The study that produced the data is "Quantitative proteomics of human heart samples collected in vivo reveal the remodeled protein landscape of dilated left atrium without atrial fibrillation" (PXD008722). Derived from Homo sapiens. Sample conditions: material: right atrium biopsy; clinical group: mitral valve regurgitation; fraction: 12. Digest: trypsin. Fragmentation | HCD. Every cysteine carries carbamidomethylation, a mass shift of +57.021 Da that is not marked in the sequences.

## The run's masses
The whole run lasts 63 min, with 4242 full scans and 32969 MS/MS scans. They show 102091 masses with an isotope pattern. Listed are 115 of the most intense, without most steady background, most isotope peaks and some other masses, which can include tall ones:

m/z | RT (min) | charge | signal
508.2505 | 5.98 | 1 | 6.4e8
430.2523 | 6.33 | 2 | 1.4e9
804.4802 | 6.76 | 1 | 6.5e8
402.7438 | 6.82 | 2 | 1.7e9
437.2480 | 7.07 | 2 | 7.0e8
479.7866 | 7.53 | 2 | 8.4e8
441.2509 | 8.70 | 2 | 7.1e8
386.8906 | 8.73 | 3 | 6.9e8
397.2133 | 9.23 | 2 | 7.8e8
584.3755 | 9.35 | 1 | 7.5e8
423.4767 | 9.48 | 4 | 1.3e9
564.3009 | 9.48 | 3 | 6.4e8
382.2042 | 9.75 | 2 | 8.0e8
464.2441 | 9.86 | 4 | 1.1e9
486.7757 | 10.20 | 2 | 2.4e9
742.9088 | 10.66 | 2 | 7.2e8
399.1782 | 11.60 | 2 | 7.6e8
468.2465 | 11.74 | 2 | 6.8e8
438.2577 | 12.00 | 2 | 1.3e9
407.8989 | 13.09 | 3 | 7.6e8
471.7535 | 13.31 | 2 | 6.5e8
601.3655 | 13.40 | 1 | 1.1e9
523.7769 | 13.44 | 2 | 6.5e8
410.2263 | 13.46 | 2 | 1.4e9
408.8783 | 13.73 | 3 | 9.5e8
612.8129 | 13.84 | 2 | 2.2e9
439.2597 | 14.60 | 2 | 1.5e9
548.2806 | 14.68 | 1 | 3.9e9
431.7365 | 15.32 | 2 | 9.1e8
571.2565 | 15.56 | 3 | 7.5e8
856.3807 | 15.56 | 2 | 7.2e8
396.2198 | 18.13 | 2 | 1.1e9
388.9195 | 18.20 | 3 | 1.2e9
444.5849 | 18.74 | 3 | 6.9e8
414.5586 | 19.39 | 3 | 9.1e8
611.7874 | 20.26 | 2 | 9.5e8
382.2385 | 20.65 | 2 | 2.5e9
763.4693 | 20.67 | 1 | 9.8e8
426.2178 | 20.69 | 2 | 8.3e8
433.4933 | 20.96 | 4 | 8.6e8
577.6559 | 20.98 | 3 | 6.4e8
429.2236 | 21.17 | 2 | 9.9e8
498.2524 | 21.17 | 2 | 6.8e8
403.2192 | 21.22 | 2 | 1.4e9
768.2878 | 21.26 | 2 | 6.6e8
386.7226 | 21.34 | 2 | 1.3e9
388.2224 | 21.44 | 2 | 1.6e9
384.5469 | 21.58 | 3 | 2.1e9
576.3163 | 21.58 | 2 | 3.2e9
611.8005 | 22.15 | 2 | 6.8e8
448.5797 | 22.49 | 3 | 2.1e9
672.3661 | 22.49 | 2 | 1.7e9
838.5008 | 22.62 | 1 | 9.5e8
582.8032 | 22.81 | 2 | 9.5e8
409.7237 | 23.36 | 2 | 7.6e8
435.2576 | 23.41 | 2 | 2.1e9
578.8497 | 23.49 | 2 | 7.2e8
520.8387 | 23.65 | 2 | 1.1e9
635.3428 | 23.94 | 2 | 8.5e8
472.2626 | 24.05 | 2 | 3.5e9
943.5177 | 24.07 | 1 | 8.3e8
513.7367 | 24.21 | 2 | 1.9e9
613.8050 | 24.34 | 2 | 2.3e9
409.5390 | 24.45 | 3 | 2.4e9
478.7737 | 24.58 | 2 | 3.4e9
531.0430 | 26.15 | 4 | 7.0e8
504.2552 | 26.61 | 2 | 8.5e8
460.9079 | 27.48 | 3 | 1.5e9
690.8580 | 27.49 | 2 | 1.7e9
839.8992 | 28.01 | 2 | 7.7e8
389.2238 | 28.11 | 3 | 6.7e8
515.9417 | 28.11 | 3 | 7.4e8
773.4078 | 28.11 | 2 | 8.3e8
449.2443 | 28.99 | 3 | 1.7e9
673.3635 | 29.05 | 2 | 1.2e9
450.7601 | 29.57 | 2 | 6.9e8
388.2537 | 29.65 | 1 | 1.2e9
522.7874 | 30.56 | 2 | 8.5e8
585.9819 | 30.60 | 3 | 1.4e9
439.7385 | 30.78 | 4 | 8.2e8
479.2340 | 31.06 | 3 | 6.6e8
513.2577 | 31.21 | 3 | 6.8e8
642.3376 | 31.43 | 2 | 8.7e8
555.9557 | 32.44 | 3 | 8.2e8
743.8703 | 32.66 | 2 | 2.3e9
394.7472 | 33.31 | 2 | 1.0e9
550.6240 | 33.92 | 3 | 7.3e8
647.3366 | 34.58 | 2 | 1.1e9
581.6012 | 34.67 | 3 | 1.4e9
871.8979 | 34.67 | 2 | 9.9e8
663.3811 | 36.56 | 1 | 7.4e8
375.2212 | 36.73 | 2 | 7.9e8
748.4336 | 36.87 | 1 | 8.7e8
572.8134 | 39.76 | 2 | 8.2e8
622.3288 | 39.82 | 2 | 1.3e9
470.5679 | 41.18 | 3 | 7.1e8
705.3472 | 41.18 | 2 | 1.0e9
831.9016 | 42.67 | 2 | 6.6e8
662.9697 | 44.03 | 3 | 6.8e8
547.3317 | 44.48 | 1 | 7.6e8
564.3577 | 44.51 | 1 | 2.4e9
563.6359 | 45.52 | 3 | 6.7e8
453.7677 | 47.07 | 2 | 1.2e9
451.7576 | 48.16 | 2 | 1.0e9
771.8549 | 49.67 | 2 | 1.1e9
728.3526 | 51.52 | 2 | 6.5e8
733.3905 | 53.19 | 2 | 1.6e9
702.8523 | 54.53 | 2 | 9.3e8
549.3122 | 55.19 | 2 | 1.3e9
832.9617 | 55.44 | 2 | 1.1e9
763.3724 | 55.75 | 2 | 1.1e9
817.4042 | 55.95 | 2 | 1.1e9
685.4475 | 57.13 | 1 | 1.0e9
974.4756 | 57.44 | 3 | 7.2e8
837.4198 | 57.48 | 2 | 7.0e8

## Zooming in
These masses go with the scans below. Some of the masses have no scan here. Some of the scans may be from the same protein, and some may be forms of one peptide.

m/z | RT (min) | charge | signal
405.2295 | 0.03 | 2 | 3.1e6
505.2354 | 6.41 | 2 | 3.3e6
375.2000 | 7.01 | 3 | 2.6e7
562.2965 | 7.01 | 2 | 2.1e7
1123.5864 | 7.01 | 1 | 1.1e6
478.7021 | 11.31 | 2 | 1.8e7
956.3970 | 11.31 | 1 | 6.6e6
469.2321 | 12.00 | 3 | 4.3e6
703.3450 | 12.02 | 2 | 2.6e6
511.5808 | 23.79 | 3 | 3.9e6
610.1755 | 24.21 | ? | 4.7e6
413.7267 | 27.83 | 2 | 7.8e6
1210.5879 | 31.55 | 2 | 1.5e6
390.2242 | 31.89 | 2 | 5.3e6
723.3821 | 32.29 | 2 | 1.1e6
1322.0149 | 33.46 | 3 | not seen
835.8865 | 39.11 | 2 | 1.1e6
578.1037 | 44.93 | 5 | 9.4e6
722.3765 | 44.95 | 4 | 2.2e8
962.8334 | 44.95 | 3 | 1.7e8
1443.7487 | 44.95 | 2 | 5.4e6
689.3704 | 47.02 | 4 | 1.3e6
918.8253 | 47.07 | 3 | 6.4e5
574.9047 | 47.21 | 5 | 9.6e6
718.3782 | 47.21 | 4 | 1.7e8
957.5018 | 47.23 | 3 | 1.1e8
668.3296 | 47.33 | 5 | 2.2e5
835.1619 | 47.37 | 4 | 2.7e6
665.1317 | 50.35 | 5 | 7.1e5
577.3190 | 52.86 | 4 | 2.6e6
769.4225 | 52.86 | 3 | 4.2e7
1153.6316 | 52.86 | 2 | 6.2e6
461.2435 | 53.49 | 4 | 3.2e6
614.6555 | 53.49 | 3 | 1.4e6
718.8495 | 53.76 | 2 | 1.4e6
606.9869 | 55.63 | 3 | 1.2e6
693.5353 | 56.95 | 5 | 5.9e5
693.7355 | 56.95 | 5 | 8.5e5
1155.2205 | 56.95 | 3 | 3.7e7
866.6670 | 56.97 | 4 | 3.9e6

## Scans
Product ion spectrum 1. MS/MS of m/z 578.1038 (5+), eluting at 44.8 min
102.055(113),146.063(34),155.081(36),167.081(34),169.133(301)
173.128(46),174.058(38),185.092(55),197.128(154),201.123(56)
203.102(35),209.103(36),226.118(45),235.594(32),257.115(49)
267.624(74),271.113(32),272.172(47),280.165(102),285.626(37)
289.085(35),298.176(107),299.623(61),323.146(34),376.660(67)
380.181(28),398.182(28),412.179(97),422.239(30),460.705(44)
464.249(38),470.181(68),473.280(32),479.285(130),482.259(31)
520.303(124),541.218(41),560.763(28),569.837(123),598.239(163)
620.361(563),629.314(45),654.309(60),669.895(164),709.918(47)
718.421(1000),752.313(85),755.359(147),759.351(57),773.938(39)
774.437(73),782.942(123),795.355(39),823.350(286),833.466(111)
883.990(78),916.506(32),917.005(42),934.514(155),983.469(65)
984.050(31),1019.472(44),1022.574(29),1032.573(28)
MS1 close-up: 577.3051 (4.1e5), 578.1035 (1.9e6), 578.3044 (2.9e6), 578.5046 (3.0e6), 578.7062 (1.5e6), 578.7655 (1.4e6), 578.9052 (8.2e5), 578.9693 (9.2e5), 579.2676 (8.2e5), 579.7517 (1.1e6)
Peak identities: y2+ +PR 272.172 | y8++ 520.303 | y9++ +V 569.837 | y10++ +T 620.361 | y11++ +V 669.895 | y12++ +P 718.421 | y12+++ 479.285 | y13++ +E 782.942 | y14++ +T 833.466 | y15++ +T 883.990 | y16++ +T 934.514 | y17++ +V 984.050 | y18++ +P 1032.573 | b2+ +AH 209.103 | b3+ +N 323.146 | b4+ +M(ox) 470.181 | b4++ 235.594 | b5+ +A 541.218 | b5++ 271.113 | b6+ +G 598.239 | b6++ 299.623 | b8+ +PG 752.313 | b8++ 376.660 | b9+ +A 823.350 | b9++ 412.179 | b10++ +P 460.705 | b11+ +V 1019.472 | b12++ +T 560.763 | y8-NH3+ 1022.574 | y13-H2O++ 773.938 | y13-NH3++ 774.437 | b9-CH4SO+ 759.351 | a9+ 795.355 | internal GP 155.081 | internal PV-CO 169.133 | internal VT-CO 173.128 | internal TT-H2O 185.092 | internal PV 197.128 | internal VT 201.123 | internal TT 203.102 | internal AGP 226.118 | internal PVT-H2O 280.165 | internal PVT 298.176 | internal PGAPV 422.239 | internal PVTTTE 629.314 | imm(E) 102.055
First choice: AHNM(ox)AGPGAPVTTTEPVTVQEILQRPR (near certain)
Protein: Myosin-binding protein C, cardiac-type (MYBPC3, Q14896)

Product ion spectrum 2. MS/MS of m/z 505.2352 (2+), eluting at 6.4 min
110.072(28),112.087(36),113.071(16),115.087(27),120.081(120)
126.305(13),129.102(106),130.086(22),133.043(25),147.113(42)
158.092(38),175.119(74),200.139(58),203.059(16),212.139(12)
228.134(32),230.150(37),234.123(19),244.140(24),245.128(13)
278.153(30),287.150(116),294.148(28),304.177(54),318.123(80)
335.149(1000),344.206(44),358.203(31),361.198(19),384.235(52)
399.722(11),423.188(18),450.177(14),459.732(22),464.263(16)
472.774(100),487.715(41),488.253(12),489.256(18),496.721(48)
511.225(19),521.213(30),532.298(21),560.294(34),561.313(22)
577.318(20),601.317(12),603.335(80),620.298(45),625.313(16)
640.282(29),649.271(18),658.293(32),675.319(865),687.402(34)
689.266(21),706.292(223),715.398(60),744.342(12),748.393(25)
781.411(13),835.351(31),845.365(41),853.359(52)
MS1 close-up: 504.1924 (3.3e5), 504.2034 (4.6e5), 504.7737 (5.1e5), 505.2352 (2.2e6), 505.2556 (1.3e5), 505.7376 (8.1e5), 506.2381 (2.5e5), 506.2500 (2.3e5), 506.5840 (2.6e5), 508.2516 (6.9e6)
Peak identities: y1+ +R 175.119 | y2+ +C 335.149 | y3+ +D 450.177 | y4+ +A 521.213 | y5+ +Q 649.271 | y6+ +G 706.292 | b2+ +FR 304.177 | b3+ +G 361.198 | b4+ +Q 489.256 | b5+ +A 560.294 | b6+ +D 675.319 | b7+ +C 835.351 | y1-NH3+ 158.092 | y2-NH3+ 318.123 | y6-NH3+ 689.266 | y7-NH3+ 845.365 | y7-NH3++ 423.188 | b2-NH3+ 287.150 | b6-NH3+ 658.293 | a5+ 532.298 | p-NH3++ 496.721 | imm(R-NH3) 112.087 | imm(F) 120.081 | imm(C(cam)) 133.043
First choice: FRGQADCR (near certain)
Protein: Cytosolic iron-sulfur assembly component 3 (CIAO3, Q9H6Q4)
Probably mixed in: NIRPPHM(ox)K (2+), giving y1+ 147.113 | b2+ 228.134 | y2+ 294.148 | b3+ 384.235 | y5+ 625.313 | b6+ 715.398 | y6+ 781.411

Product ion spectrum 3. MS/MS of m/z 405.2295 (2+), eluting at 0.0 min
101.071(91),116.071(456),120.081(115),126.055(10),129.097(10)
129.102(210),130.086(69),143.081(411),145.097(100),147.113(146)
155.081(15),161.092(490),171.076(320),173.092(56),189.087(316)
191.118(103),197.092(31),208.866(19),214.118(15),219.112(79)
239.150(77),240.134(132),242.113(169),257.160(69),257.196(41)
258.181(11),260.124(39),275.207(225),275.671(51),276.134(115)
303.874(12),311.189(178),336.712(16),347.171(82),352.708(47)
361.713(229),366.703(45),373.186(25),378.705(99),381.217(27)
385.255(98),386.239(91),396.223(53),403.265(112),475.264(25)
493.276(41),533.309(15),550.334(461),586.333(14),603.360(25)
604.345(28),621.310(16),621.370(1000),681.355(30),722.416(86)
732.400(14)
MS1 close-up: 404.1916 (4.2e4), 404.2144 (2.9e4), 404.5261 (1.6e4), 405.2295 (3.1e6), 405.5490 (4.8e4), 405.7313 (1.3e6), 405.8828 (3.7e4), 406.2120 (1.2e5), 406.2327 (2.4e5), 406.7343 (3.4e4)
Peak identities: y1+ +K 147.113 | y2+ +K 275.207 | y3+ +Q 403.265 | y4+ +F 550.334 | y4++ 275.671 | y5+ +A 621.370 | y5++ 311.189 | y6+ +T 722.416 | y6++ 361.713 | b2+ +ST 189.087 | b3+ +A 260.124 | y1-H2O+ 129.102 | y1-NH3+ 130.086 | y2-H2O+ 257.196 | y2-NH3+ 258.181 | y3-H2O+ 385.255 | y3-NH3+ 386.239 | y4-NH3+ 533.309 | y5-NH3+ 604.345 | y6-H2O++ 352.708 | b2-H2O+ 171.076 | b3-H2O+ 242.113 | a2+ 161.092 | p-H2O++ 396.223 | internal TA-CO 145.097 | internal TA-H2O 155.081 | internal TA 173.092 | internal AF-CO 191.118 | internal AF 219.112 | internal QK 257.160 | internal FQ 276.134 | internal AFQ 347.171 | internal AFQK 475.264 | imm(Q) 101.071 | imm(F) 120.081
First choice: STAFQKK (near certain)
Protein: Myosin-binding protein C, cardiac-type (MYBPC3, Q14896)

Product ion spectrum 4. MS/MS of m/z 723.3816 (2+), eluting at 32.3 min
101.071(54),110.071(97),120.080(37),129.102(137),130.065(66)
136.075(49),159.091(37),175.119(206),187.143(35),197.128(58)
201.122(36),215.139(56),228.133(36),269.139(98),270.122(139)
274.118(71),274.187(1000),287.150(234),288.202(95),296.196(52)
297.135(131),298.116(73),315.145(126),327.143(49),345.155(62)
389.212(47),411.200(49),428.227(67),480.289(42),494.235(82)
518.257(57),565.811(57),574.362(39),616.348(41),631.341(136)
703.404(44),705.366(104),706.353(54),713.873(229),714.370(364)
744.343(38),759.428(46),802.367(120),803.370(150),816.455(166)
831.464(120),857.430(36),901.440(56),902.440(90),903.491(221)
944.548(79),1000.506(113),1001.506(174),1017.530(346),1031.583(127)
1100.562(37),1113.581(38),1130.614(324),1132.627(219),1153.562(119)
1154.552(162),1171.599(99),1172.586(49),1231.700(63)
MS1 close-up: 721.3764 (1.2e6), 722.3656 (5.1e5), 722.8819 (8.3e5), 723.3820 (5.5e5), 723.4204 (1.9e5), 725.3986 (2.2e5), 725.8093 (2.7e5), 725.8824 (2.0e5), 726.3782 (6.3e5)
Peak identities: y1+ +R 175.119 | y2+ +V 274.187 | y3+ +D 389.212 | y4+ +E 518.257 | y5+ +I 631.341 | y6+ +K 759.428 | y7+ +G 816.455 | y8+ +S 903.491 | y9+ +N 1017.530 | y10+ +L 1130.614 | y10++ 565.811 | b2+ +QW 315.145 | b3+ +L 428.227 | y9-NH3+ 1000.506 | y10-NH3+ 1113.581 | b2-H2O+ 297.135 | b2-NH3+ 298.116 | b3-NH3+ 411.200 | b10-H2O+ 1153.562 | b10-NH3+ 1154.552 | a1+ 101.071 | a2+ 287.150 | p-H2O++ 713.873 | p-NH3++ 714.370 | internal LN 228.133 | imm(W) 159.091 | y9-NH3+ isotope 1001.506
First choice: QWLNSGKIEDVR picked at isotope +1 (near certain)
Protein: Protein phosphatase 1 regulatory subunit 12B (PPP1R12B, O60237)

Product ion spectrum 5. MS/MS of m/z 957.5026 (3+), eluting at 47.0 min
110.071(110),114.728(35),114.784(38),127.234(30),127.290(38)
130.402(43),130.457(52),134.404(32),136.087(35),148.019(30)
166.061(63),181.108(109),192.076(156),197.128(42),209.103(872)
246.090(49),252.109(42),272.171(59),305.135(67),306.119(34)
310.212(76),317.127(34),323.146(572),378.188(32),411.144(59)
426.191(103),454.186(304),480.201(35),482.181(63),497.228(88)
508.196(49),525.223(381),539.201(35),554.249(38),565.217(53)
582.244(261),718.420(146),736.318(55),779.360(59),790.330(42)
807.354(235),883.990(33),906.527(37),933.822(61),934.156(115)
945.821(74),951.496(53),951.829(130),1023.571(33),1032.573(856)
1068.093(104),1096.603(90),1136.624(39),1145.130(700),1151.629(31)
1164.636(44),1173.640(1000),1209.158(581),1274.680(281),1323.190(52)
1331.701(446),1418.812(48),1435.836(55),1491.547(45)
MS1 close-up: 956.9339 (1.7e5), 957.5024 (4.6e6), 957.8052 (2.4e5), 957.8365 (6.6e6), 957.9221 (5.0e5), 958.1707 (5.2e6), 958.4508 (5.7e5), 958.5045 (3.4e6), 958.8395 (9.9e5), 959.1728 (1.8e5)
Relative to scan 1, the neutral mass is about 16.00 Da lighter. Recurring here: scan 1's b2+, b3+, y2+, y12++, y15++ and y18++. Shifted by that mass: that scan's b4+ to 454.186, b5+ to 525.223, b6+ to 582.244, b8+ to 736.318, b9+ to 807.354.
Peak identities: y2+ +PR 272.171 | y12+ 1435.836 | y12++ 718.420 | y15++ +TTE 883.990 | y18++ +PVT 1032.573 | y19++ +A 1068.093 | y20++ +G 1096.603 | y21++ +P 1145.130 | y22++ +G 1173.640 | y23++ +A 1209.158 | y24++ +M 1274.680 | y25++ +N 1331.701 | y26+++ +H 933.822 | b2+ +AH 209.103 | b3+ +N 323.146 | b4+ +M 454.186 | b5+ +A 525.223 | b6+ +G 582.244 | b8+ +PG 736.318 | b9+ +A 807.354 | y12-NH3+ 1418.812 | y18-H2O++ 1023.571 | y21-NH3++ 1136.624 | y22-H2O++ 1164.636 | y25-NH3++ 1323.190 | b3-H2O+ 305.135 | b3-NH3+ 306.119 | b5-NH3+ 508.196 | b6-NH3+ 565.217 | b9-NH3+ 790.330 | a2+ 181.108 | a4+ 426.191 | a5+ 497.228 | a6+ 554.249 | a9+ 779.360 | p-H2O+++ 951.496 | p-NH3+++ 951.829 | internal PV 197.128 | internal NM 246.090 | internal HN 252.109 | internal NMA 317.127 | imm(H) 110.071 | y26+++ isotope 934.156
First choice: AHNMAGPGAPVTTTEPVTVQEILQRPR (very likely)
Protein: Myosin-binding protein C, cardiac-type (MYBPC3, Q14896)

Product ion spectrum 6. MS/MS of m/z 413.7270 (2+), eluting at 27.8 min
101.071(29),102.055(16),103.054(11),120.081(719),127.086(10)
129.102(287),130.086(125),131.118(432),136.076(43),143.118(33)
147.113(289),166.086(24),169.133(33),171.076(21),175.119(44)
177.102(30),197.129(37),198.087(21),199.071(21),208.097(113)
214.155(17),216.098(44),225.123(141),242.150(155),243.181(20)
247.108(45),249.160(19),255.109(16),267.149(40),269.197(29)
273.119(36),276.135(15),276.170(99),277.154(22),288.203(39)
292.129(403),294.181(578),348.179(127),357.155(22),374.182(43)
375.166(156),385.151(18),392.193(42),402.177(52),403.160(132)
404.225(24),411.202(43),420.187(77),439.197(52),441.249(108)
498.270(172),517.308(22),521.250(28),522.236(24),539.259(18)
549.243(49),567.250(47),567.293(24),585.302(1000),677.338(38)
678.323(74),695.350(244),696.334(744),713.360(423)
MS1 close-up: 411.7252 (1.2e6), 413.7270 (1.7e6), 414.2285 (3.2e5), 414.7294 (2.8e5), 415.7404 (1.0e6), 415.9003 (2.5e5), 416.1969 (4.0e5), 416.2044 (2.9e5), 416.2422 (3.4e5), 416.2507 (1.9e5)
Peak identities: y1+ +K 147.113 | y2+ +F 294.181 | y3+ +F 441.249 | y4+ +G 498.270 | y5+ +S 585.302 | y6+ +Q 713.360 | b2+ +IQ 242.150 | y1-H2O+ 129.102 | y1-NH3+ 130.086 | y2-H2O+ 276.170 | y2-NH3+ 277.154 | y5-H2O+ 567.293 | y6-H2O+ 695.350 | y6-NH3+ 696.334 | y6-H2O++ 348.179 | b2-NH3+ 225.123 | a2+ 214.155 | internal QS-H2O 198.087 | internal QS 216.098 | internal QSG-H2O 255.109 | internal QSG 273.119 | internal SGF 292.129 | internal QSGF 420.187 | internal SGFF 439.197 | imm(Q) 101.071 | imm(F) 120.081
First choice: IQSGFFK (near certain)
Protein: Protein phosphatase 1 regulatory subunit 12B (PPP1R12B, O60237)

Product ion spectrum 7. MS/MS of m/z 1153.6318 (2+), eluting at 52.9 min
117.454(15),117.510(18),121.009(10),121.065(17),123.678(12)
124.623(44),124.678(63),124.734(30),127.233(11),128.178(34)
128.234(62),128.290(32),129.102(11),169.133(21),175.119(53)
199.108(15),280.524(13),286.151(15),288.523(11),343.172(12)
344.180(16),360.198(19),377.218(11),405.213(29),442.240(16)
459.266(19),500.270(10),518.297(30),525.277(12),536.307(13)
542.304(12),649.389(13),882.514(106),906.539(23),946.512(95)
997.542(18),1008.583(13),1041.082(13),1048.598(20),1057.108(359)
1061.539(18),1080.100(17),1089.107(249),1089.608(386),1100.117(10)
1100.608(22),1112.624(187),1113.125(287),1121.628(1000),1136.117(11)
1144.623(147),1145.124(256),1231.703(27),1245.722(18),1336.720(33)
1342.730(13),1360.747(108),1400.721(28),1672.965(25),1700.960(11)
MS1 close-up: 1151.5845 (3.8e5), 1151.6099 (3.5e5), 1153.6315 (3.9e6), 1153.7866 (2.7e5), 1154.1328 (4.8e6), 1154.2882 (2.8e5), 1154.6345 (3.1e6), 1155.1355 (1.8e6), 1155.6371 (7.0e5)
Peak identities: y1+ +R 175.119 | y3+ +GQ 360.198 | y4+ +V 459.266 | y8+ 946.512 | y9+ +D 1061.539 | y12+ +PLE 1400.721 | y19++ 1089.107 | b5+ 536.307 | b6+ +I 649.389 | b8+ +TR 906.539 | b11+ +PLE 1245.722 | b12+ +D 1360.747 | b15+ +QLV 1700.960 | y2-NH3+ 286.151 | y3-NH3+ 343.172 | y4-NH3+ 442.240 | y5-CH4SO+ 542.304 | y8-CH4SO+ 882.514 | y9-CH4SO+ 997.542 | y12-CH4SO+ 1336.720 | y19-CH4SO++ 1057.108 | y19-H2O++ 1080.100 | b4-H2O+ 405.213 | b5-H2O+ 518.297 | b12-H2O+ 1342.730 | a2+ 199.108 | a15+ 1672.965 | p-CH4SO++ 1121.628 | p-H2O++ 1144.623 | p-NH3++ 1145.124 | y19++ isotope 1089.608
First choice: EPPVLITRPLEDQLVM(ox)VGQR (near certain)
Protein: Myosin-binding protein C, cardiac-type (MYBPC3, Q14896)

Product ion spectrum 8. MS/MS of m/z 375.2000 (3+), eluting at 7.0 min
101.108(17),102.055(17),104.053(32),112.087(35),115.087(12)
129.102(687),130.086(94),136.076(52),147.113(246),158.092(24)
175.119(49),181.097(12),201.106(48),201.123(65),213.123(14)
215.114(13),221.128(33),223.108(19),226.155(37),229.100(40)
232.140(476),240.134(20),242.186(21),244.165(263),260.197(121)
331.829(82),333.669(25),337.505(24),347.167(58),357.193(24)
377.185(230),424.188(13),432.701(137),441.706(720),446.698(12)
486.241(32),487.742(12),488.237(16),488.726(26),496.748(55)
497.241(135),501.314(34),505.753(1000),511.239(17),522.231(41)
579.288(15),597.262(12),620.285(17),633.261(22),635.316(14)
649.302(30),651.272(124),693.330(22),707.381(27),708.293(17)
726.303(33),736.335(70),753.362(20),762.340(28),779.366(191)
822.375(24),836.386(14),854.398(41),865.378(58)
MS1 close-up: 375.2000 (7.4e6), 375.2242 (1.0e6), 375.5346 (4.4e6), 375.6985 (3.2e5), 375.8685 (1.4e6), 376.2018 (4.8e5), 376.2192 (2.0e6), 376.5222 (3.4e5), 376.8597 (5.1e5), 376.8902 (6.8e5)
Peak identities: y1+ +R 175.119 | y2+ +G 232.140 | y3+ +N(deam) 347.167 | y5++ +YR 333.669 | y6+ +S 753.362 | y6++ 377.185 | y7++ +E 441.706 | y8++ +K 505.753 | y8+++ 337.505 | b2+ +IK 242.186 | y1-NH3+ 158.092 | y2-NH3+ 215.114 | y4-NH3+ 486.241 | y5-NH3+ 649.302 | y6-NH3+ 736.335 | y7-NH3+ 865.378 | y7-H2O++ 432.701 | y8-H2O++ 496.748 | y8-NH3++ 497.241 | internal SYRN(deam) 522.231 | imm(K) 101.108 | imm(E) 102.055 | imm(R-NH3) 112.087 | imm(Y) 136.076
First choice: IKESYRN(deam)GR (near certain)
Protein: ATP-dependent 6-phosphofructokinase, muscle type (PFKM, P08237)

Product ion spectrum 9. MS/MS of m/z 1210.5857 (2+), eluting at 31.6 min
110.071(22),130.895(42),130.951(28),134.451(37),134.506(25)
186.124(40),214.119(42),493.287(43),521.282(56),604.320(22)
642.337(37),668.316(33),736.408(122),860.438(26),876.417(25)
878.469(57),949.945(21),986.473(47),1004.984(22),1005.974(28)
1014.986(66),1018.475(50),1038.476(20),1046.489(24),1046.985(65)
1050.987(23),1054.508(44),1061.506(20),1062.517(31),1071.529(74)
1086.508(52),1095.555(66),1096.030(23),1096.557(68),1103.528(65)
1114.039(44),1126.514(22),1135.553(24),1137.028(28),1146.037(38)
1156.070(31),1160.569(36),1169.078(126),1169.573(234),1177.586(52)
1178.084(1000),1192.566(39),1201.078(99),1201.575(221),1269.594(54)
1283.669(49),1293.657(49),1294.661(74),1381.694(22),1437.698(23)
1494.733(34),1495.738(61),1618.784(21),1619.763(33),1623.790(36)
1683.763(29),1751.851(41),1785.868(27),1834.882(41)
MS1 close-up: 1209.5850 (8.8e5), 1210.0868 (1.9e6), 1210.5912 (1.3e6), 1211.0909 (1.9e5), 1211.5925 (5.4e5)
Peak identities: y6+ 736.408 | y9+ +PFD 1095.555 | y11+ +PT 1293.657 | y13+ +GS 1437.698 | y14+ +G 1494.733 | y15+ +Q(deam) 1623.790 | y16+ +Q 1751.851 | y16++ 876.417 | y17++ +M(ox) 949.945 | y18++ +H 1018.475 | y19++ +G 1046.985 | y20++ +L 1103.528 | b2+ +NV 214.119 | b5+ +LGH 521.282 | b6+ +M(ox) 668.316 | b11+ 1126.514 | b16+ 1683.763 | b19++ +RNF 1050.987 | b20++ +A 1086.508 | b21++ +T 1137.028 | y17-CH4SO+ 1834.882 | y18-CH4SO++ 986.473 | y19-CH4SO++ 1014.986 | y19-NH3++ 1038.476 | y20-CH4SO++ 1071.529 | b6-CH4SO+ 604.320 | a2+ 186.124 | a5+ 493.287 | p-CH4SO++ 1178.084 | p-H2O++ 1201.078 | p-NH3++ 1201.575 | imm(H) 110.071 | y9+ isotope 1096.557 | y11+ isotope 1294.661 | y14+ isotope 1495.738
First choice: NVLGHM(ox)QQ(deam)GGSPTPFDRNFATK picked at isotope +1 (likely); or NVLGHM(ox)Q(deam)QGGSPTPFDRNFATK picked at isotope +1 (long shot)
Protein: ATP-dependent 6-phosphofructokinase, muscle type (PFKM, P08237)

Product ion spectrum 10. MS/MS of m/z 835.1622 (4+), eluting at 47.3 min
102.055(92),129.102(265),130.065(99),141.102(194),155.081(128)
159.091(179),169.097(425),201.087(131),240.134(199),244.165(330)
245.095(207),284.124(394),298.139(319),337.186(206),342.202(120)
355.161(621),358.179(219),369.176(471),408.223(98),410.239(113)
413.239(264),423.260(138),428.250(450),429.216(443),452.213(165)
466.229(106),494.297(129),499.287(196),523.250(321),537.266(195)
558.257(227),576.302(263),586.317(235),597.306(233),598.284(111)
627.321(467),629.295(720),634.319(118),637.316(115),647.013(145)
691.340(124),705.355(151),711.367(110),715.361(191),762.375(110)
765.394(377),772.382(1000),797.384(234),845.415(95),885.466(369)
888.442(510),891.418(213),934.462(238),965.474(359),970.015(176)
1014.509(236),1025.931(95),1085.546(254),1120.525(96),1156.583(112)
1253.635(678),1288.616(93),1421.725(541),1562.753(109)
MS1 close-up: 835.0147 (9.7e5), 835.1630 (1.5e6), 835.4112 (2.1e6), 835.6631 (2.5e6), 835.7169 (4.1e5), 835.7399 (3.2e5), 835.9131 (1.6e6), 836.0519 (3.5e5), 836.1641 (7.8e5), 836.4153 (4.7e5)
Peak identities: y2+ +PK 244.165 | y4+ +PS 428.250 | y5+ +A 499.287 | y6+ +S 586.317 | y7+ +E 715.361 | y8+ +G 772.382 | y9+ +L 885.466 | y10+ +E 1014.509 | y11+ +A 1085.546 | y12+ +A 1156.583 | y13+ +P 1253.635 | y13++ 627.321 | y15+ +PA 1421.725 | y15++ 711.367 | y19++ 888.442 | b2+ +AE 201.087 | b3+ +P 298.139 | b5+ +M(ox)L 558.257 | b6+ +A 629.295 | b8+ +PA 797.384 | b10+ +PA 965.474 | b17+ 1562.753 | y1-H2O+ 129.102 | y4-H2O+ 410.239 | internal AP-CO 141.102 | internal PG 155.081 | internal AP 169.097 | internal APA 240.134 | internal PM(ox) 245.095 | internal PGE 284.124 | internal APAP 337.186 | internal APGE 355.161 | internal PM(ox)L 358.179 | internal APAE 369.176 | internal PAPAA 408.223 | internal PM(ox)LA 429.216 | internal PGEAP 452.213 | internal PAPAE 466.229 | internal PGEAPA 523.250 | internal PAPAEA 537.266 | internal PM(ox)LAPA 597.306 | imm(E) 102.055
First choice: AEPM(ox)LAPAPAPAEATGAPGEAPAPAAELGESAPSPK (near certain)
Protein: Myosin-binding protein C, cardiac-type (MYBPC3, Q14896)

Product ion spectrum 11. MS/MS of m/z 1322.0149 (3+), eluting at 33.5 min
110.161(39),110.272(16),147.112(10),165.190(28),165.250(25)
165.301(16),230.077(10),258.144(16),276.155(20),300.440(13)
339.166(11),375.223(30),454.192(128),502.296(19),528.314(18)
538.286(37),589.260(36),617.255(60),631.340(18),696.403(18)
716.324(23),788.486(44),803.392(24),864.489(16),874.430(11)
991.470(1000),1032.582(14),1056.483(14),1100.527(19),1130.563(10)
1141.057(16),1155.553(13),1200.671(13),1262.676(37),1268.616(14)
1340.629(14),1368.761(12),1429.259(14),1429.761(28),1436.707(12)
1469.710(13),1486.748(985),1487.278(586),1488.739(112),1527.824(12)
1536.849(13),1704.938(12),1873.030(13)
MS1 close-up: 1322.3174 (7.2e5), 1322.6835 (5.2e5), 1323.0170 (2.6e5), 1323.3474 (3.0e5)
Peak identities: -
First choice: no reliable match

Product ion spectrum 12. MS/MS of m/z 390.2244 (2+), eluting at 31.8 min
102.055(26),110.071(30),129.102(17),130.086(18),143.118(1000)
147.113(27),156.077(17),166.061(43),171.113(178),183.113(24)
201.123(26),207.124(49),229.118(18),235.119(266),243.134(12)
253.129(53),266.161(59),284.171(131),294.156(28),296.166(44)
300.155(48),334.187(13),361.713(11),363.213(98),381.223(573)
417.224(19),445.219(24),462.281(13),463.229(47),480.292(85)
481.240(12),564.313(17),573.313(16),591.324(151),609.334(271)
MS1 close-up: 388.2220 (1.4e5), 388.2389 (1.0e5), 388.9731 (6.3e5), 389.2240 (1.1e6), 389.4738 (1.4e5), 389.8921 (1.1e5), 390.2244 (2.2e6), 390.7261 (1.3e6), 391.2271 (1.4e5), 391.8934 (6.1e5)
Peak identities: y1+ +K 147.113 | y2+ +H 284.171 | y4+ +PV 480.292 | y5+ +E 609.334 | y6++ +I 361.713 | b2+ +GI 171.113 | b3+ +E 300.155 | y1-H2O+ 129.102 | y1-NH3+ 130.086 | y2-H2O+ 266.161 | y4-H2O+ 462.281 | y5-H2O+ 591.324 | y5-H2O++ 296.166 | a2+ 143.118 | internal IE 243.134 | internal PVH 334.187 | internal EPVH 463.229 | imm(E) 102.055 | imm(H) 110.071
First choice: GIEPVHK (likely); or GIEVPHK (long shot)
Two adjacent residues could be the other way round.
Protein: Dynein axonemal heavy chain 11 (DNAH11, Q96DT5), if the peptide is right

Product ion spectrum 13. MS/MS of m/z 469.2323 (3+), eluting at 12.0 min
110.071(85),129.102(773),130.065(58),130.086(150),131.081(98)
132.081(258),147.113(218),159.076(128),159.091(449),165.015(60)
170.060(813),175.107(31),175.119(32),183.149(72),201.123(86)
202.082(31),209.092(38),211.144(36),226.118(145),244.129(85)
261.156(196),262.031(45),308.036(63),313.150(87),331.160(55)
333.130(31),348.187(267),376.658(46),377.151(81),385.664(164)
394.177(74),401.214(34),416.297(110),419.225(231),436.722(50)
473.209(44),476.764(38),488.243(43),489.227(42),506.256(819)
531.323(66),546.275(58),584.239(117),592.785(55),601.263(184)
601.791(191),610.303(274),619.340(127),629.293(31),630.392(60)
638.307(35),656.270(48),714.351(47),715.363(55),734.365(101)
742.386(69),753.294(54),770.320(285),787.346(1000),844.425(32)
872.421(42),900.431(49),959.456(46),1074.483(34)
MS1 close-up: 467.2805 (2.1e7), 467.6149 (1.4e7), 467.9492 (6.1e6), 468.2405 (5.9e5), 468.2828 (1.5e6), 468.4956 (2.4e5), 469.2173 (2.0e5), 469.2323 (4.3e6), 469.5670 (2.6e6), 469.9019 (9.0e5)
Peak identities: y1+ +K 147.113 | y2+ +N 261.156 | y2++ 131.081 | y3+ +S 348.187 | y4+ +A 419.225 | y5+ +S 506.256 | y6+ +I 619.340 | y7+ +D 734.365 | y11++ 546.275 | y12++ +Q 610.303 | b7+ 787.346 | b7++ 394.177 | b8+ +I 900.431 | y1-H2O+ 129.102 | y1-NH3+ 130.086 | y2-NH3+ 244.129 | y3-NH3+ 331.160 | y4-H2O+ 401.214 | y5-H2O+ 488.243 | y5-NH3+ 489.227 | y12-NH3++ 601.791 | b7-NH3+ 770.320 | b7-NH3++ 385.664 | internal SA 159.076 | internal IS 201.123 | internal SN 202.082 | imm(W) 159.091
First choice: WQRGGSDISASNK (near certain)
Protein: Myosin-binding protein C, cardiac-type (MYBPC3, Q14896)

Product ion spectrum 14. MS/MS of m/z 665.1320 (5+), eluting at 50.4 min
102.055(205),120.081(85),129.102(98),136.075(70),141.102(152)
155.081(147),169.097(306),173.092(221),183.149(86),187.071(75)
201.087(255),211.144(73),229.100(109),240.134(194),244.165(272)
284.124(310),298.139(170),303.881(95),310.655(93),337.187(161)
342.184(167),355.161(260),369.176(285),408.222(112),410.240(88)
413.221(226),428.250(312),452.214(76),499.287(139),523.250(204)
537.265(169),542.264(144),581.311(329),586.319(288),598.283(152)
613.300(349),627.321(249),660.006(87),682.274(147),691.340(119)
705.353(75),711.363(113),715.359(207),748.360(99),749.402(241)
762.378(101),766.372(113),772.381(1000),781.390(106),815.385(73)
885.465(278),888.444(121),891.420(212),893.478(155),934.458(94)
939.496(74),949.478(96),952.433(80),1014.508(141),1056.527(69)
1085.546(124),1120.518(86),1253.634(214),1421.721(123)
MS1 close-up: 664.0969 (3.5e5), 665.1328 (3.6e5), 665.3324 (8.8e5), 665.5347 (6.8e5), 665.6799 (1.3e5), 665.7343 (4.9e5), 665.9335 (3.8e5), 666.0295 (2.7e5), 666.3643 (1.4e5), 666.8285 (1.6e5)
Against scan 10, the neutral mass is about 16.00 Da lighter. Recurring here: scan 10's y9+, y10+, y11+, y13+, y13++, y15+, y15++ and y19++. Moved by the same mass: scan 10's b5+ to 542.264, b6+ to 613.300, b8+ to 781.390, b10+ to 949.478.
Peak identities: y2+ +PK 244.165 | y4+ +PS 428.250 | y5+ +A 499.287 | y6+ +S 586.319 | y7+ +E 715.359 | y8+ +G 772.381 | y9+ +L 885.465 | y10+ +E 1014.508 | y11+ +A 1085.546 | y13+ +PA 1253.634 | y13++ 627.321 | y15+ +PA 1421.721 | y15++ 711.363 | y19++ 888.444 | b2+ +AE 201.087 | b3+ +P 298.139 | b5+ +ML 542.264 | b6+ +A 613.300 | b8+ +PA 781.390 | b10+ +PA 949.478 | y1-H2O+ 129.102 | y4-H2O+ 410.240 | a2+ 173.092 | internal AP-CO 141.102 | internal PG 155.081 | internal AP 169.097 | internal GE 187.071 | internal PM 229.100 | internal APA 240.134 | internal PGE 284.124 | internal APAP 337.187 | internal PML 342.184 | internal APGE 355.161 | internal APAE 369.176 | internal PAPAA 408.222 | internal PMLA 413.221 | internal PGEAP 452.214 | internal PGEAPA 523.250 | internal PAPAEA 537.265 | internal PMLAPA 581.311 | imm(E) 102.055
First choice: AEPMLAPAPAPAEATGAPGEAPAPAAELGESAPSPK (near certain)
Protein: Myosin-binding protein C, cardiac-type (MYBPC3, Q14896)

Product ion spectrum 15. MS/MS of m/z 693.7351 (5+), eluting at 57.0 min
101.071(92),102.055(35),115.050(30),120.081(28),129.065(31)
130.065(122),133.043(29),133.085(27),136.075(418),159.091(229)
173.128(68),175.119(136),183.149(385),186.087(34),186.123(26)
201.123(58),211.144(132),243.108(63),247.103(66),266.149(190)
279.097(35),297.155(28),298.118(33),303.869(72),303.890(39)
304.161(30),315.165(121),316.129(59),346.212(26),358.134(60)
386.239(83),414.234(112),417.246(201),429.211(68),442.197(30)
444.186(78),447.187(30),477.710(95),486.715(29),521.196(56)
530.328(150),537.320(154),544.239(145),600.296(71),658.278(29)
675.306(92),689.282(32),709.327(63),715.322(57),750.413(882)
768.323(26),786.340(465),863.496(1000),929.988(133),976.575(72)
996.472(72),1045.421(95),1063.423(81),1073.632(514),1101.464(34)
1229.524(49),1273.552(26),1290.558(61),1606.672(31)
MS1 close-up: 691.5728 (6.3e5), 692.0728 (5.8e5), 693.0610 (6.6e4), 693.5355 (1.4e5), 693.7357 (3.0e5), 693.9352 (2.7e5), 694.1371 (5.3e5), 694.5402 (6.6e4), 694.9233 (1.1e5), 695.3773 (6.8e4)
Peak identities: y1+ +R 175.119 | y2+ +E 304.161 | y3+ +L 417.246 | y4+ +I 530.328 | y6+ +GY 750.413 | y7+ +L 863.496 | y8+ +I 976.575 | y9+ +P 1073.632 | y9++ 537.320 | y17++ 929.988 | b2+ +IS 201.123 | b3+ +N 315.165 | b4+ +V 414.234 | b6+ +GE 600.296 | b7+ +D 715.322 | b10+ +SCT 1063.423 | b12+ +VQ 1290.558 | b3-H2O+ 297.155 | b10-H2O+ 1045.421 | a2+ 173.128 | a4+ 386.239 | internal GG 115.050 | internal PI-CO 183.149 | internal GQ 186.087 | internal PI 211.144 | internal GGQ 243.108 | internal PPA 266.149 | internal YD 279.097 | internal WE-H2O 298.118 | internal WE 316.129 | internal DGGQ 358.134 | internal PPAY 429.211 | internal QWE 444.186 | internal PAYD 447.187 | internal PPAYD 544.239 | imm(Q) 101.071 | imm(E) 102.055 | imm(C(cam)) 133.043 | imm(Y) 136.075 | imm(W) 159.091
First choice: ISNVGEDSCTVQWEPPAYDGGQPILGYILER picked at isotope +1 (near certain)
Protein: Myosin-binding protein C, cardiac-type (MYBPC3, Q14896)

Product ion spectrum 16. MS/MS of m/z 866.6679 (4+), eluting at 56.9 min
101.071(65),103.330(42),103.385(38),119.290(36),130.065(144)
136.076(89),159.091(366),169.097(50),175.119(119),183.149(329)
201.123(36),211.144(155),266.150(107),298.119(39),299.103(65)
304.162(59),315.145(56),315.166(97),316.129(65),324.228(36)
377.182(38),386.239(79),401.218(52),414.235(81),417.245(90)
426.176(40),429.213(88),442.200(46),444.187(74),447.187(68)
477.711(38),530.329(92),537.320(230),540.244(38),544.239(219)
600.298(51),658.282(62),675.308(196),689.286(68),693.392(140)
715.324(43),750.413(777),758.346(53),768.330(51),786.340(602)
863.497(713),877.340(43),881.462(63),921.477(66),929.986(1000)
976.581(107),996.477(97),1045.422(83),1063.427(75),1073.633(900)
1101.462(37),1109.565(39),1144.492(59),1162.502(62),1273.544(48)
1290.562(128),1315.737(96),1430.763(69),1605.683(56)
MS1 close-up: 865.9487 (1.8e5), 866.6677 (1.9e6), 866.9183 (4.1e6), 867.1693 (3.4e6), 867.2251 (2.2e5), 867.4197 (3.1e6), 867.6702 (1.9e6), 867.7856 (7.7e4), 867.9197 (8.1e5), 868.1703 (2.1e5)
Peak identities: y1+ +R 175.119 | y2+ +E 304.162 | y3+ +L 417.245 | y4+ +I 530.329 | y5+ +Y 693.392 | y6+ +G 750.413 | y7+ +L 863.497 | y8+ +I 976.581 | y9+ +P 1073.633 | y9++ 537.320 | y12+ +GGQ 1315.737 | y13+ +D 1430.763 | y16++ +PAY 881.462 | y17++ +P 929.986 | b2+ +IS 201.123 | b3+ +N 315.166 | b4+ +V 414.235 | b6+ +GE 600.298 | b7+ +D 715.324 | b10+ +SCT 1063.427 | b11+ +V 1162.502 | b12+ +Q 1290.562 | b14+ +WE 1605.683 | y17-NH3++ 921.477 | b10-H2O+ 1045.422 | b11-H2O+ 1144.492 | b12-NH3+ 1273.544 | a4+ 386.239 | internal PA 169.097 | internal PI-CO 183.149 | internal PI 211.144 | internal PPA 266.150 | internal WE-H2O 298.119 | internal QW 315.145 | internal WE 316.129 | internal PIL 324.228 | internal QWE-H2O 426.176 | internal PPAY 429.213 | internal QWE 444.187 | internal PAYD 447.187 | internal PPAYD 544.239 | imm(Q) 101.071 | imm(Y) 136.076 | imm(W) 159.091
First choice: ISNVGEDSCTVQWEPPAYDGGQPILGYILER (near certain)
Protein: Myosin-binding protein C, cardiac-type (MYBPC3, Q14896)

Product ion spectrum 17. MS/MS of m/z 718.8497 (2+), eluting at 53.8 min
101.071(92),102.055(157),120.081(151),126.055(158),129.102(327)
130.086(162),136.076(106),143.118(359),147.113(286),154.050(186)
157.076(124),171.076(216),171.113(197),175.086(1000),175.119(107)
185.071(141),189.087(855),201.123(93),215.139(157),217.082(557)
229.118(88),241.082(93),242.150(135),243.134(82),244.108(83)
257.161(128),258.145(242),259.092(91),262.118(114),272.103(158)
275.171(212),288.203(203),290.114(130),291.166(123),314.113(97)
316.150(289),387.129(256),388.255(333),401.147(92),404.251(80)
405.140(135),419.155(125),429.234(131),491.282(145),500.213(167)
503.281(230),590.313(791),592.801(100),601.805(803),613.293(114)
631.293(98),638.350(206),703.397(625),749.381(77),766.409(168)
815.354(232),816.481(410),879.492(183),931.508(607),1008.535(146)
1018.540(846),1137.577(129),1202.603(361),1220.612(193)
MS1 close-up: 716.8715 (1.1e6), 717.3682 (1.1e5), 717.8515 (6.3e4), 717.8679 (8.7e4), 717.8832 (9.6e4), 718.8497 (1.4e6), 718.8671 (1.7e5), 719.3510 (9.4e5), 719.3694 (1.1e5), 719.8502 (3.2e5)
Peak identities: y1+ +K 147.113 | y2+ +Q 275.171 | y3+ +L 388.255 | y4+ +D 503.281 | y5+ +S 590.313 | y6+ +L 703.397 | y7+ +L 816.481 | y8+ +D 931.508 | y9+ +S 1018.540 | y10+ +W(ox) 1220.612 | b2+ +SE 217.082 | b3+ +W(ox) 419.155 | y1-H2O+ 129.102 | y1-NH3+ 130.086 | y2-H2O+ 257.161 | y2-NH3+ 258.145 | y10-H2O+ 1202.603 | y10-H2O++ 601.805 | b3-H2O+ 401.147 | a2+ 189.087 | internal LS 201.123 | internal DL 229.118 | internal LQ 242.150 | internal W(ox)S-CO 262.118 | internal W(ox)S-H2O 272.103 | internal W(ox)S 290.114 | internal SDL 316.150 | internal W(ox)SD-H2O 387.129 | internal W(ox)SD 405.140 | internal SDLL 429.234 | imm(Q) 101.071 | imm(E) 102.055
First choice: SEW(ox)SDLLSDLQK (very likely)
Protein: ATP-dependent 6-phosphofructokinase, muscle type (PFKM, P08237)

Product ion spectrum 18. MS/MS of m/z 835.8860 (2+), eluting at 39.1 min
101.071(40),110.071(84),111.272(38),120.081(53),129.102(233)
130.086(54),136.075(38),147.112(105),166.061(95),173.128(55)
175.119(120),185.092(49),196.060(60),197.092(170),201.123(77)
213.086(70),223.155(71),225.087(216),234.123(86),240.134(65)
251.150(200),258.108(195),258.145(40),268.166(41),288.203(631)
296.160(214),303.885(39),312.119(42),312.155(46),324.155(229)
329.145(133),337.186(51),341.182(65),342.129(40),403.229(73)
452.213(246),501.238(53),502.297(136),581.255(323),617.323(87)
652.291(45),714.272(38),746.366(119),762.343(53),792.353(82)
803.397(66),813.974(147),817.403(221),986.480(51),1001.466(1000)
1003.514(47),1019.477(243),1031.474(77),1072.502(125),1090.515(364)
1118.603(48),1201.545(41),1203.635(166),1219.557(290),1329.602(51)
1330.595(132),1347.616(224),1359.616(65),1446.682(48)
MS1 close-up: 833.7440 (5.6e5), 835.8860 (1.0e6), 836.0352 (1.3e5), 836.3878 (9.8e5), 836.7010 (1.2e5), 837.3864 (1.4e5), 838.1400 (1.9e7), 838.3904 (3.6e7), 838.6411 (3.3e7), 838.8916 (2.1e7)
Peak identities: -
First choice: not identified

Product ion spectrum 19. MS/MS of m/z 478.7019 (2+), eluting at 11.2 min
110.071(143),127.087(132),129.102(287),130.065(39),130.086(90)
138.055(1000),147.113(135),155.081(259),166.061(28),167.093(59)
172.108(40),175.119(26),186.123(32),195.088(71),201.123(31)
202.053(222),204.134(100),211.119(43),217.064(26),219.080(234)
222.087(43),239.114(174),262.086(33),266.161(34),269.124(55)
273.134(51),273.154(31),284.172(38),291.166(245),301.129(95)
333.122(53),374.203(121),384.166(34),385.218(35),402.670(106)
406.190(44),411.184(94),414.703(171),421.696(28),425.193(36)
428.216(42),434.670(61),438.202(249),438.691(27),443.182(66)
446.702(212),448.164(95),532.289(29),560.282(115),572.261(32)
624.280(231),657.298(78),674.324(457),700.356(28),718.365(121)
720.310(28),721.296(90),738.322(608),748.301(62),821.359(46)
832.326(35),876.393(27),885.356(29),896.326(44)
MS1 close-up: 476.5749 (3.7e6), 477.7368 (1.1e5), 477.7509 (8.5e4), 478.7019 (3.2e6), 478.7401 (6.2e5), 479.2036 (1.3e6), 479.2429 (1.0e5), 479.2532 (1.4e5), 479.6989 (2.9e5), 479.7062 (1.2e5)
Peak identities: y1+ +K 147.113 | y2+ +G 204.134 | y3+ +S 291.166 | y4+ +M(ox) 438.202 | y5+ +W 624.280 | y6+ +N 738.322 | y7+ +M(ox) 885.356 | y7++ 443.182 | b2+ +AM(ox) 219.080 | b3+ +N 333.122 | y1-H2O+ 129.102 | y1-NH3+ 130.086 | y2-H2O+ 186.123 | y3-H2O+ 273.154 | y4-CH4SO+ 374.203 | y5-CH4SO+ 560.282 | y6-CH4SO+ 674.324 | y6-H2O+ 720.310 | y6-NH3+ 721.296 | y7-CH4SO+ 821.359 | y7-CH4SO++ 411.184 | y7-NH3++ 434.670 | b2-CH4SO+ 155.081 | b3-CH4SO+ 269.124 | p-CH4SO++ 446.702 | internal M(ox)NW 448.164
First choice: AM(ox)NWM(ox)SGK (near certain)
Protein: ATP-dependent 6-phosphofructokinase, muscle type (PFKM, P08237)

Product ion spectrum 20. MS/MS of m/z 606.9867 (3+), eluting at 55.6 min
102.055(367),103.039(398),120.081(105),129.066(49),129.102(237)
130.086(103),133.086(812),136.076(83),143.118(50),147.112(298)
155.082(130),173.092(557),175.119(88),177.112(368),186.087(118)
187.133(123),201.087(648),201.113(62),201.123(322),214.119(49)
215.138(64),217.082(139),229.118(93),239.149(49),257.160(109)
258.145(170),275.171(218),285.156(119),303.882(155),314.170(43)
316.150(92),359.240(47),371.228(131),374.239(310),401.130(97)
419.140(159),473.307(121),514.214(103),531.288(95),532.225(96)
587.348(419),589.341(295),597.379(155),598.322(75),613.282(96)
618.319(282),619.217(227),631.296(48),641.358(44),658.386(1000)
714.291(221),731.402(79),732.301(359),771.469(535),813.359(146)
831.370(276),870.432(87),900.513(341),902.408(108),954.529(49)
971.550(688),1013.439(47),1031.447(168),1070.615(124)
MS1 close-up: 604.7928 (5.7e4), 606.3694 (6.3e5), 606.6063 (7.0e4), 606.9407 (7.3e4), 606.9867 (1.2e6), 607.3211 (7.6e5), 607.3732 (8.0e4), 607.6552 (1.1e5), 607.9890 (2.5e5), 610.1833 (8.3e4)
Peak identities: -
First choice: unassigned

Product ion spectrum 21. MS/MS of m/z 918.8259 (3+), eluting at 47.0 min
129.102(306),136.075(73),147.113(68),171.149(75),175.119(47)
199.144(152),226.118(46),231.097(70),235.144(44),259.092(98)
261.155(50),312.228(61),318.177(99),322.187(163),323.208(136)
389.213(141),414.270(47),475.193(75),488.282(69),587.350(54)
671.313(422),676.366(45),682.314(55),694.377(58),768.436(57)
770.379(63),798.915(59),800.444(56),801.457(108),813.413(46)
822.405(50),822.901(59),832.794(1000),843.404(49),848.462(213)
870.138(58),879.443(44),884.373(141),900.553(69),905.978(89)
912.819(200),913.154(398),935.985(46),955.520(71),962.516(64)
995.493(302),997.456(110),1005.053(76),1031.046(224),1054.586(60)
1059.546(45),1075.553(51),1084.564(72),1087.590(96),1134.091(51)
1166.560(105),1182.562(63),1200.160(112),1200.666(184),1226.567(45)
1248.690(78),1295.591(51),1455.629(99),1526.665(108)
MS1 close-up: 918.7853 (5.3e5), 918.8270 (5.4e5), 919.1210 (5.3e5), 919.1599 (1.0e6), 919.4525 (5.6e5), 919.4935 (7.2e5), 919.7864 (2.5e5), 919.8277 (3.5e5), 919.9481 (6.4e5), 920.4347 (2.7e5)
Peak identities: y1+ +K 147.113 | y2+ +N 261.155 | y3+ +G 318.177 | y4+ +A 389.213 | y5+ +V 488.282 | y6+ +V 587.350 | y9+ +TIV 900.553 | y16++ 848.462 | y17++ +D 905.978 | y18++ +L 962.516 | y19++ +H 1031.046 | y20++ +I 1087.590 | y22++ +PK 1200.160 | y22+++ 800.444 | y23++ +P 1248.690 | y23+++ 832.794 | b2+ +Q(deam)E 259.092 | b6+ 694.377 | b9+ +HLD 1059.546 | b19++ 1084.564 | b20++ +V 1134.091 | y1-H2O+ 129.102 | b6-H2O+ 676.366 | b19-H2O++ 1075.553 | a2+ 231.097 | p-H2O+++ 912.819 | p-NH3+++ 913.154 | internal IVV 312.228 | internal PPK 323.208 | y22++ isotope 1200.666
First choice: Q(deam)EPPKIHLDCPGRIPDTIVVVAGNK (near certain)
Protein: Myosin-binding protein C, cardiac-type (MYBPC3, Q14896)

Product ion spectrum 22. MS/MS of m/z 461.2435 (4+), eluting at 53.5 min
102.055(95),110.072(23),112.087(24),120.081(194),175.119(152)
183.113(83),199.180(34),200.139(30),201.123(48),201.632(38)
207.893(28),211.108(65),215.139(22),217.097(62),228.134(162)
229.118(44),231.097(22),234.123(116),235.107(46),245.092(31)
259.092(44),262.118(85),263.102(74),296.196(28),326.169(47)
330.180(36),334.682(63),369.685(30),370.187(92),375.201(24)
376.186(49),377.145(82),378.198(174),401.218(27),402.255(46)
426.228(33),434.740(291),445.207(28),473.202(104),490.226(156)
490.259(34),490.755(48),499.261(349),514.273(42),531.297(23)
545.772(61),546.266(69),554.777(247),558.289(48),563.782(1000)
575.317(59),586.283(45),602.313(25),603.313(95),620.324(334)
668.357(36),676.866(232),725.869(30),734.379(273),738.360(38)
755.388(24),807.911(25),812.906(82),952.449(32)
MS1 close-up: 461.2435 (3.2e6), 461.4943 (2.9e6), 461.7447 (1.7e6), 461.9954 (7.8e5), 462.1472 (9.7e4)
Peak identities: y1+ +R 175.119 | y3+ +AR 402.255 | y3++ 201.632 | y4+ +E 531.297 | y5+ +H 668.357 | y5++ 334.682 | y6+ +S 755.388 | y6++ 378.198 | y7++ +L 434.740 | y8++ +E 499.261 | y9++ +Q(deam) 563.782 | y9+++ 376.186 | y10++ +I 620.324 | y11++ +L 676.866 | y12++ +D 734.379 | y13++ +F 807.911 | b2+ +LN 228.134 | b3+ +F 375.201 | b4+ +D 490.226 | b5+ +L 603.313 | y4-NH3+ 514.273 | y5-NH3++ 326.169 | y6-NH3+ 738.360 | y6-NH3++ 369.685 | y7-NH3++ 426.228 | y8-H2O++ 490.259 | y9-H2O++ 554.777 | y12-NH3++ 725.869 | b2-NH3+ 211.108 | b4-NH3+ 473.202 | b5-NH3+ 586.283 | a2+ 200.139 | a5+ 575.317 | internal LS-H2O 183.113 | internal LS 201.123 | internal DL 229.118 | internal Q(deam)E-CO 231.097 | internal NF-CO 234.123 | internal FD-CO 235.107 | internal Q(deam)E 259.092 | internal NF 262.118 | internal FD 263.102 | internal NFD 377.145 | imm(E) 102.055 | imm(H) 110.072 | imm(R-NH3) 112.087 | imm(F) 120.081
First choice: LNFDLIQ(deam)ELSHEARR (near certain)
Protein: Myosin-binding protein C, cardiac-type (MYBPC3, Q14896)

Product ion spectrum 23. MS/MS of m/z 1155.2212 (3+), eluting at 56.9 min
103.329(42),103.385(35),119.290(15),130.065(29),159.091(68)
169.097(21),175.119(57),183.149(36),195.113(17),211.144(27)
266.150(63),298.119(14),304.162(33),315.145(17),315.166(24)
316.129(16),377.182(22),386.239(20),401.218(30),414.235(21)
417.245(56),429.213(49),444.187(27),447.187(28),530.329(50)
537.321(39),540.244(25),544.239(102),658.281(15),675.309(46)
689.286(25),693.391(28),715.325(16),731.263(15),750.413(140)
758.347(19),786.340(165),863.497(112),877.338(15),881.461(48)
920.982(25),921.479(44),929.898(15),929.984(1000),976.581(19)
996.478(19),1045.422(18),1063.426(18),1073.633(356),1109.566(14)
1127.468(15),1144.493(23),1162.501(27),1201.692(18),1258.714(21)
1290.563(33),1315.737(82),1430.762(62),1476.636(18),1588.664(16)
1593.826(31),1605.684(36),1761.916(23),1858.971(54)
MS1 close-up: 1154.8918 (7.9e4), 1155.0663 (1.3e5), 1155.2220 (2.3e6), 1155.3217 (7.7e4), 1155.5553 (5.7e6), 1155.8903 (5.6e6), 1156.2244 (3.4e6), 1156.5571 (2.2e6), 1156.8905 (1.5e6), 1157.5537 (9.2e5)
Same neutral mass as scan 16, in a different charge state and at about the same time. Shared peaks include scan 16's y7+, y8+, y9+, y9++, y12+, y13+, y16++ and y17++.
Peak identities: y1+ +R 175.119 | y2+ +E 304.162 | y3+ +L 417.245 | y4+ +I 530.329 | y5+ +Y 693.391 | y6+ +G 750.413 | y7+ +L 863.497 | y8+ +I 976.581 | y9+ +P 1073.633 | y9++ 537.321 | y10+ +Q 1201.692 | y11+ +G 1258.714 | y12+ +G 1315.737 | y13+ +D 1430.762 | y14+ +Y 1593.826 | y16+ +PA 1761.916 | y16++ 881.461 | y17+ +P 1858.971 | y17++ 929.984 | b3+ +ISN 315.166 | b4+ +V 414.235 | b7+ +GED 715.325 | b10+ +SCT 1063.426 | b11+ +V 1162.501 | b12+ +Q 1290.563 | b13+ +W 1476.636 | b14+ +E 1605.684 | y17-H2O++ 920.982 | y17-NH3++ 921.479 | b10-H2O+ 1045.422 | b11-H2O+ 1144.493 | b14-NH3+ 1588.664 | a4+ 386.239 | internal PA 169.097 | internal PI-CO 183.149 | internal PP 195.113 | internal PI 211.144 | internal PPA 266.150 | internal WE-H2O 298.119 | internal QW 315.145 | internal WE 316.129 | internal PPAY 429.213 | internal QWE 444.187 | internal PAYD 447.187 | internal PPAYD 544.239 | imm(W) 159.091
First choice: ISNVGEDSCTVQWEPPAYDGGQPILGYILER (near certain)
Protein: Myosin-binding protein C, cardiac-type (MYBPC3, Q14896)

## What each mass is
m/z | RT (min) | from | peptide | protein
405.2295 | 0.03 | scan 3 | STAFQKK | MYBPC3
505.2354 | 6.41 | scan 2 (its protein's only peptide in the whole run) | FRGQADCR | CIAO3 (rests on one peptide)
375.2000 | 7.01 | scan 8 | IKESYRN(deam)GR | PFKM
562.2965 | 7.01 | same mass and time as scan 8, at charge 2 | IKESYRN(deam)GR | PFKM
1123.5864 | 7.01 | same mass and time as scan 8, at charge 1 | IKESYRN(deam)GR | PFKM
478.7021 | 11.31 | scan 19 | AM(ox)NWM(ox)SGK | PFKM
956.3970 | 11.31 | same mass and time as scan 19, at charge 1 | AM(ox)NWM(ox)SGK | PFKM
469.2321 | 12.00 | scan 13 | WQRGGSDISASNK | MYBPC3
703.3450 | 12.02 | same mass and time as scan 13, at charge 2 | WQRGGSDISASNK | MYBPC3
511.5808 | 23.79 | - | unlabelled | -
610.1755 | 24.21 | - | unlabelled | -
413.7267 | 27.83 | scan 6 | IQSGFFK | PPP1R12B
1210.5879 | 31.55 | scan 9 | NVLGHM(ox)QQ(deam)GGSPTPFDRNFATK picked at isotope +1 (uncertain) | PFKM
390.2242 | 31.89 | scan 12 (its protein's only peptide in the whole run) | GIEPVHK (uncertain) | DNAH11, if the peptide is right (rests on one peptide)
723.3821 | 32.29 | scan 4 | QWLNSGKIEDVR picked at isotope +1 | PPP1R12B
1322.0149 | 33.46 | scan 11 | unlabelled | -
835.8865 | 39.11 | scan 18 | unlabelled | -
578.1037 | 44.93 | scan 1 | AHNM(ox)AGPGAPVTTTEPVTVQEILQRPR | MYBPC3
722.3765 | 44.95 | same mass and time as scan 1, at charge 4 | AHNM(ox)AGPGAPVTTTEPVTVQEILQRPR | MYBPC3
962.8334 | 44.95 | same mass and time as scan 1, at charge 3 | AHNM(ox)AGPGAPVTTTEPVTVQEILQRPR | MYBPC3
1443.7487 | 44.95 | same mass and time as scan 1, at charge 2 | AHNM(ox)AGPGAPVTTTEPVTVQEILQRPR | MYBPC3
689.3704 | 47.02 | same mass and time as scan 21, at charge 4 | Q(deam)EPPKIHLDCPGRIPDTIVVVAGNK | MYBPC3
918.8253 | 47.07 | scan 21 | Q(deam)EPPKIHLDCPGRIPDTIVVVAGNK | MYBPC3
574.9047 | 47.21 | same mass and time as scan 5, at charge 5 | AHNMAGPGAPVTTTEPVTVQEILQRPR | MYBPC3
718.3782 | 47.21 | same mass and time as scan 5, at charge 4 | AHNMAGPGAPVTTTEPVTVQEILQRPR | MYBPC3
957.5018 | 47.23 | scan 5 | AHNMAGPGAPVTTTEPVTVQEILQRPR | MYBPC3
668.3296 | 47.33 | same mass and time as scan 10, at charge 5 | AEPM(ox)LAPAPAPAEATGAPGEAPAPAAELGESAPSPK | MYBPC3
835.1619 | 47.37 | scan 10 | AEPM(ox)LAPAPAPAEATGAPGEAPAPAAELGESAPSPK | MYBPC3
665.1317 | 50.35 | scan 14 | AEPMLAPAPAPAEATGAPGEAPAPAAELGESAPSPK | MYBPC3
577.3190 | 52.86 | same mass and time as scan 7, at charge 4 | EPPVLITRPLEDQLVM(ox)VGQR | MYBPC3
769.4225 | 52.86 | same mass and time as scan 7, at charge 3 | EPPVLITRPLEDQLVM(ox)VGQR | MYBPC3
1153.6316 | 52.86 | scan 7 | EPPVLITRPLEDQLVM(ox)VGQR | MYBPC3
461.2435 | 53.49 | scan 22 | LNFDLIQ(deam)ELSHEARR | MYBPC3
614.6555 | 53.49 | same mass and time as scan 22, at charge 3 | LNFDLIQ(deam)ELSHEARR | MYBPC3
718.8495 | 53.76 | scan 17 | SEW(ox)SDLLSDLQK | PFKM
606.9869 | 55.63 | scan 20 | unlabelled | -
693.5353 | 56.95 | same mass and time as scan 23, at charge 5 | ISNVGEDSCTVQWEPPAYDGGQPILGYILER | MYBPC3
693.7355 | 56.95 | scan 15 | ISNVGEDSCTVQWEPPAYDGGQPILGYILER picked at isotope +1 | MYBPC3
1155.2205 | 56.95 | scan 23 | ISNVGEDSCTVQWEPPAYDGGQPILGYILER | MYBPC3
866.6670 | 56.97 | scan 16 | ISNVGEDSCTVQWEPPAYDGGQPILGYILER | MYBPC3

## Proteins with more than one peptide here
- Scans 1, 3, 5, 7, 10, 13, 14, 15, 16, 21, 22 and 23: 8 peptides of Myosin-binding protein C, cardiac-type (MYBPC3, Q14896). These scans cover residues 42-54, 100-135, 362-368, 451-470, 642-666, 780-810, 821-835 and 946-972 of its 1274 residues.
- Scans 4 and 6: 2 peptides of Protein phosphatase 1 regulatory subunit 12B (PPP1R12B, O60237). These scans cover residues 201-212 and 327-333 of its 982 residues.
- Scans 8, 9, 17 and 19: 4 peptides of ATP-dependent 6-phosphofructokinase, muscle type (PFKM, P08237). These scans cover residues 130-141, 657-678 and 683-699 of its 780 residues.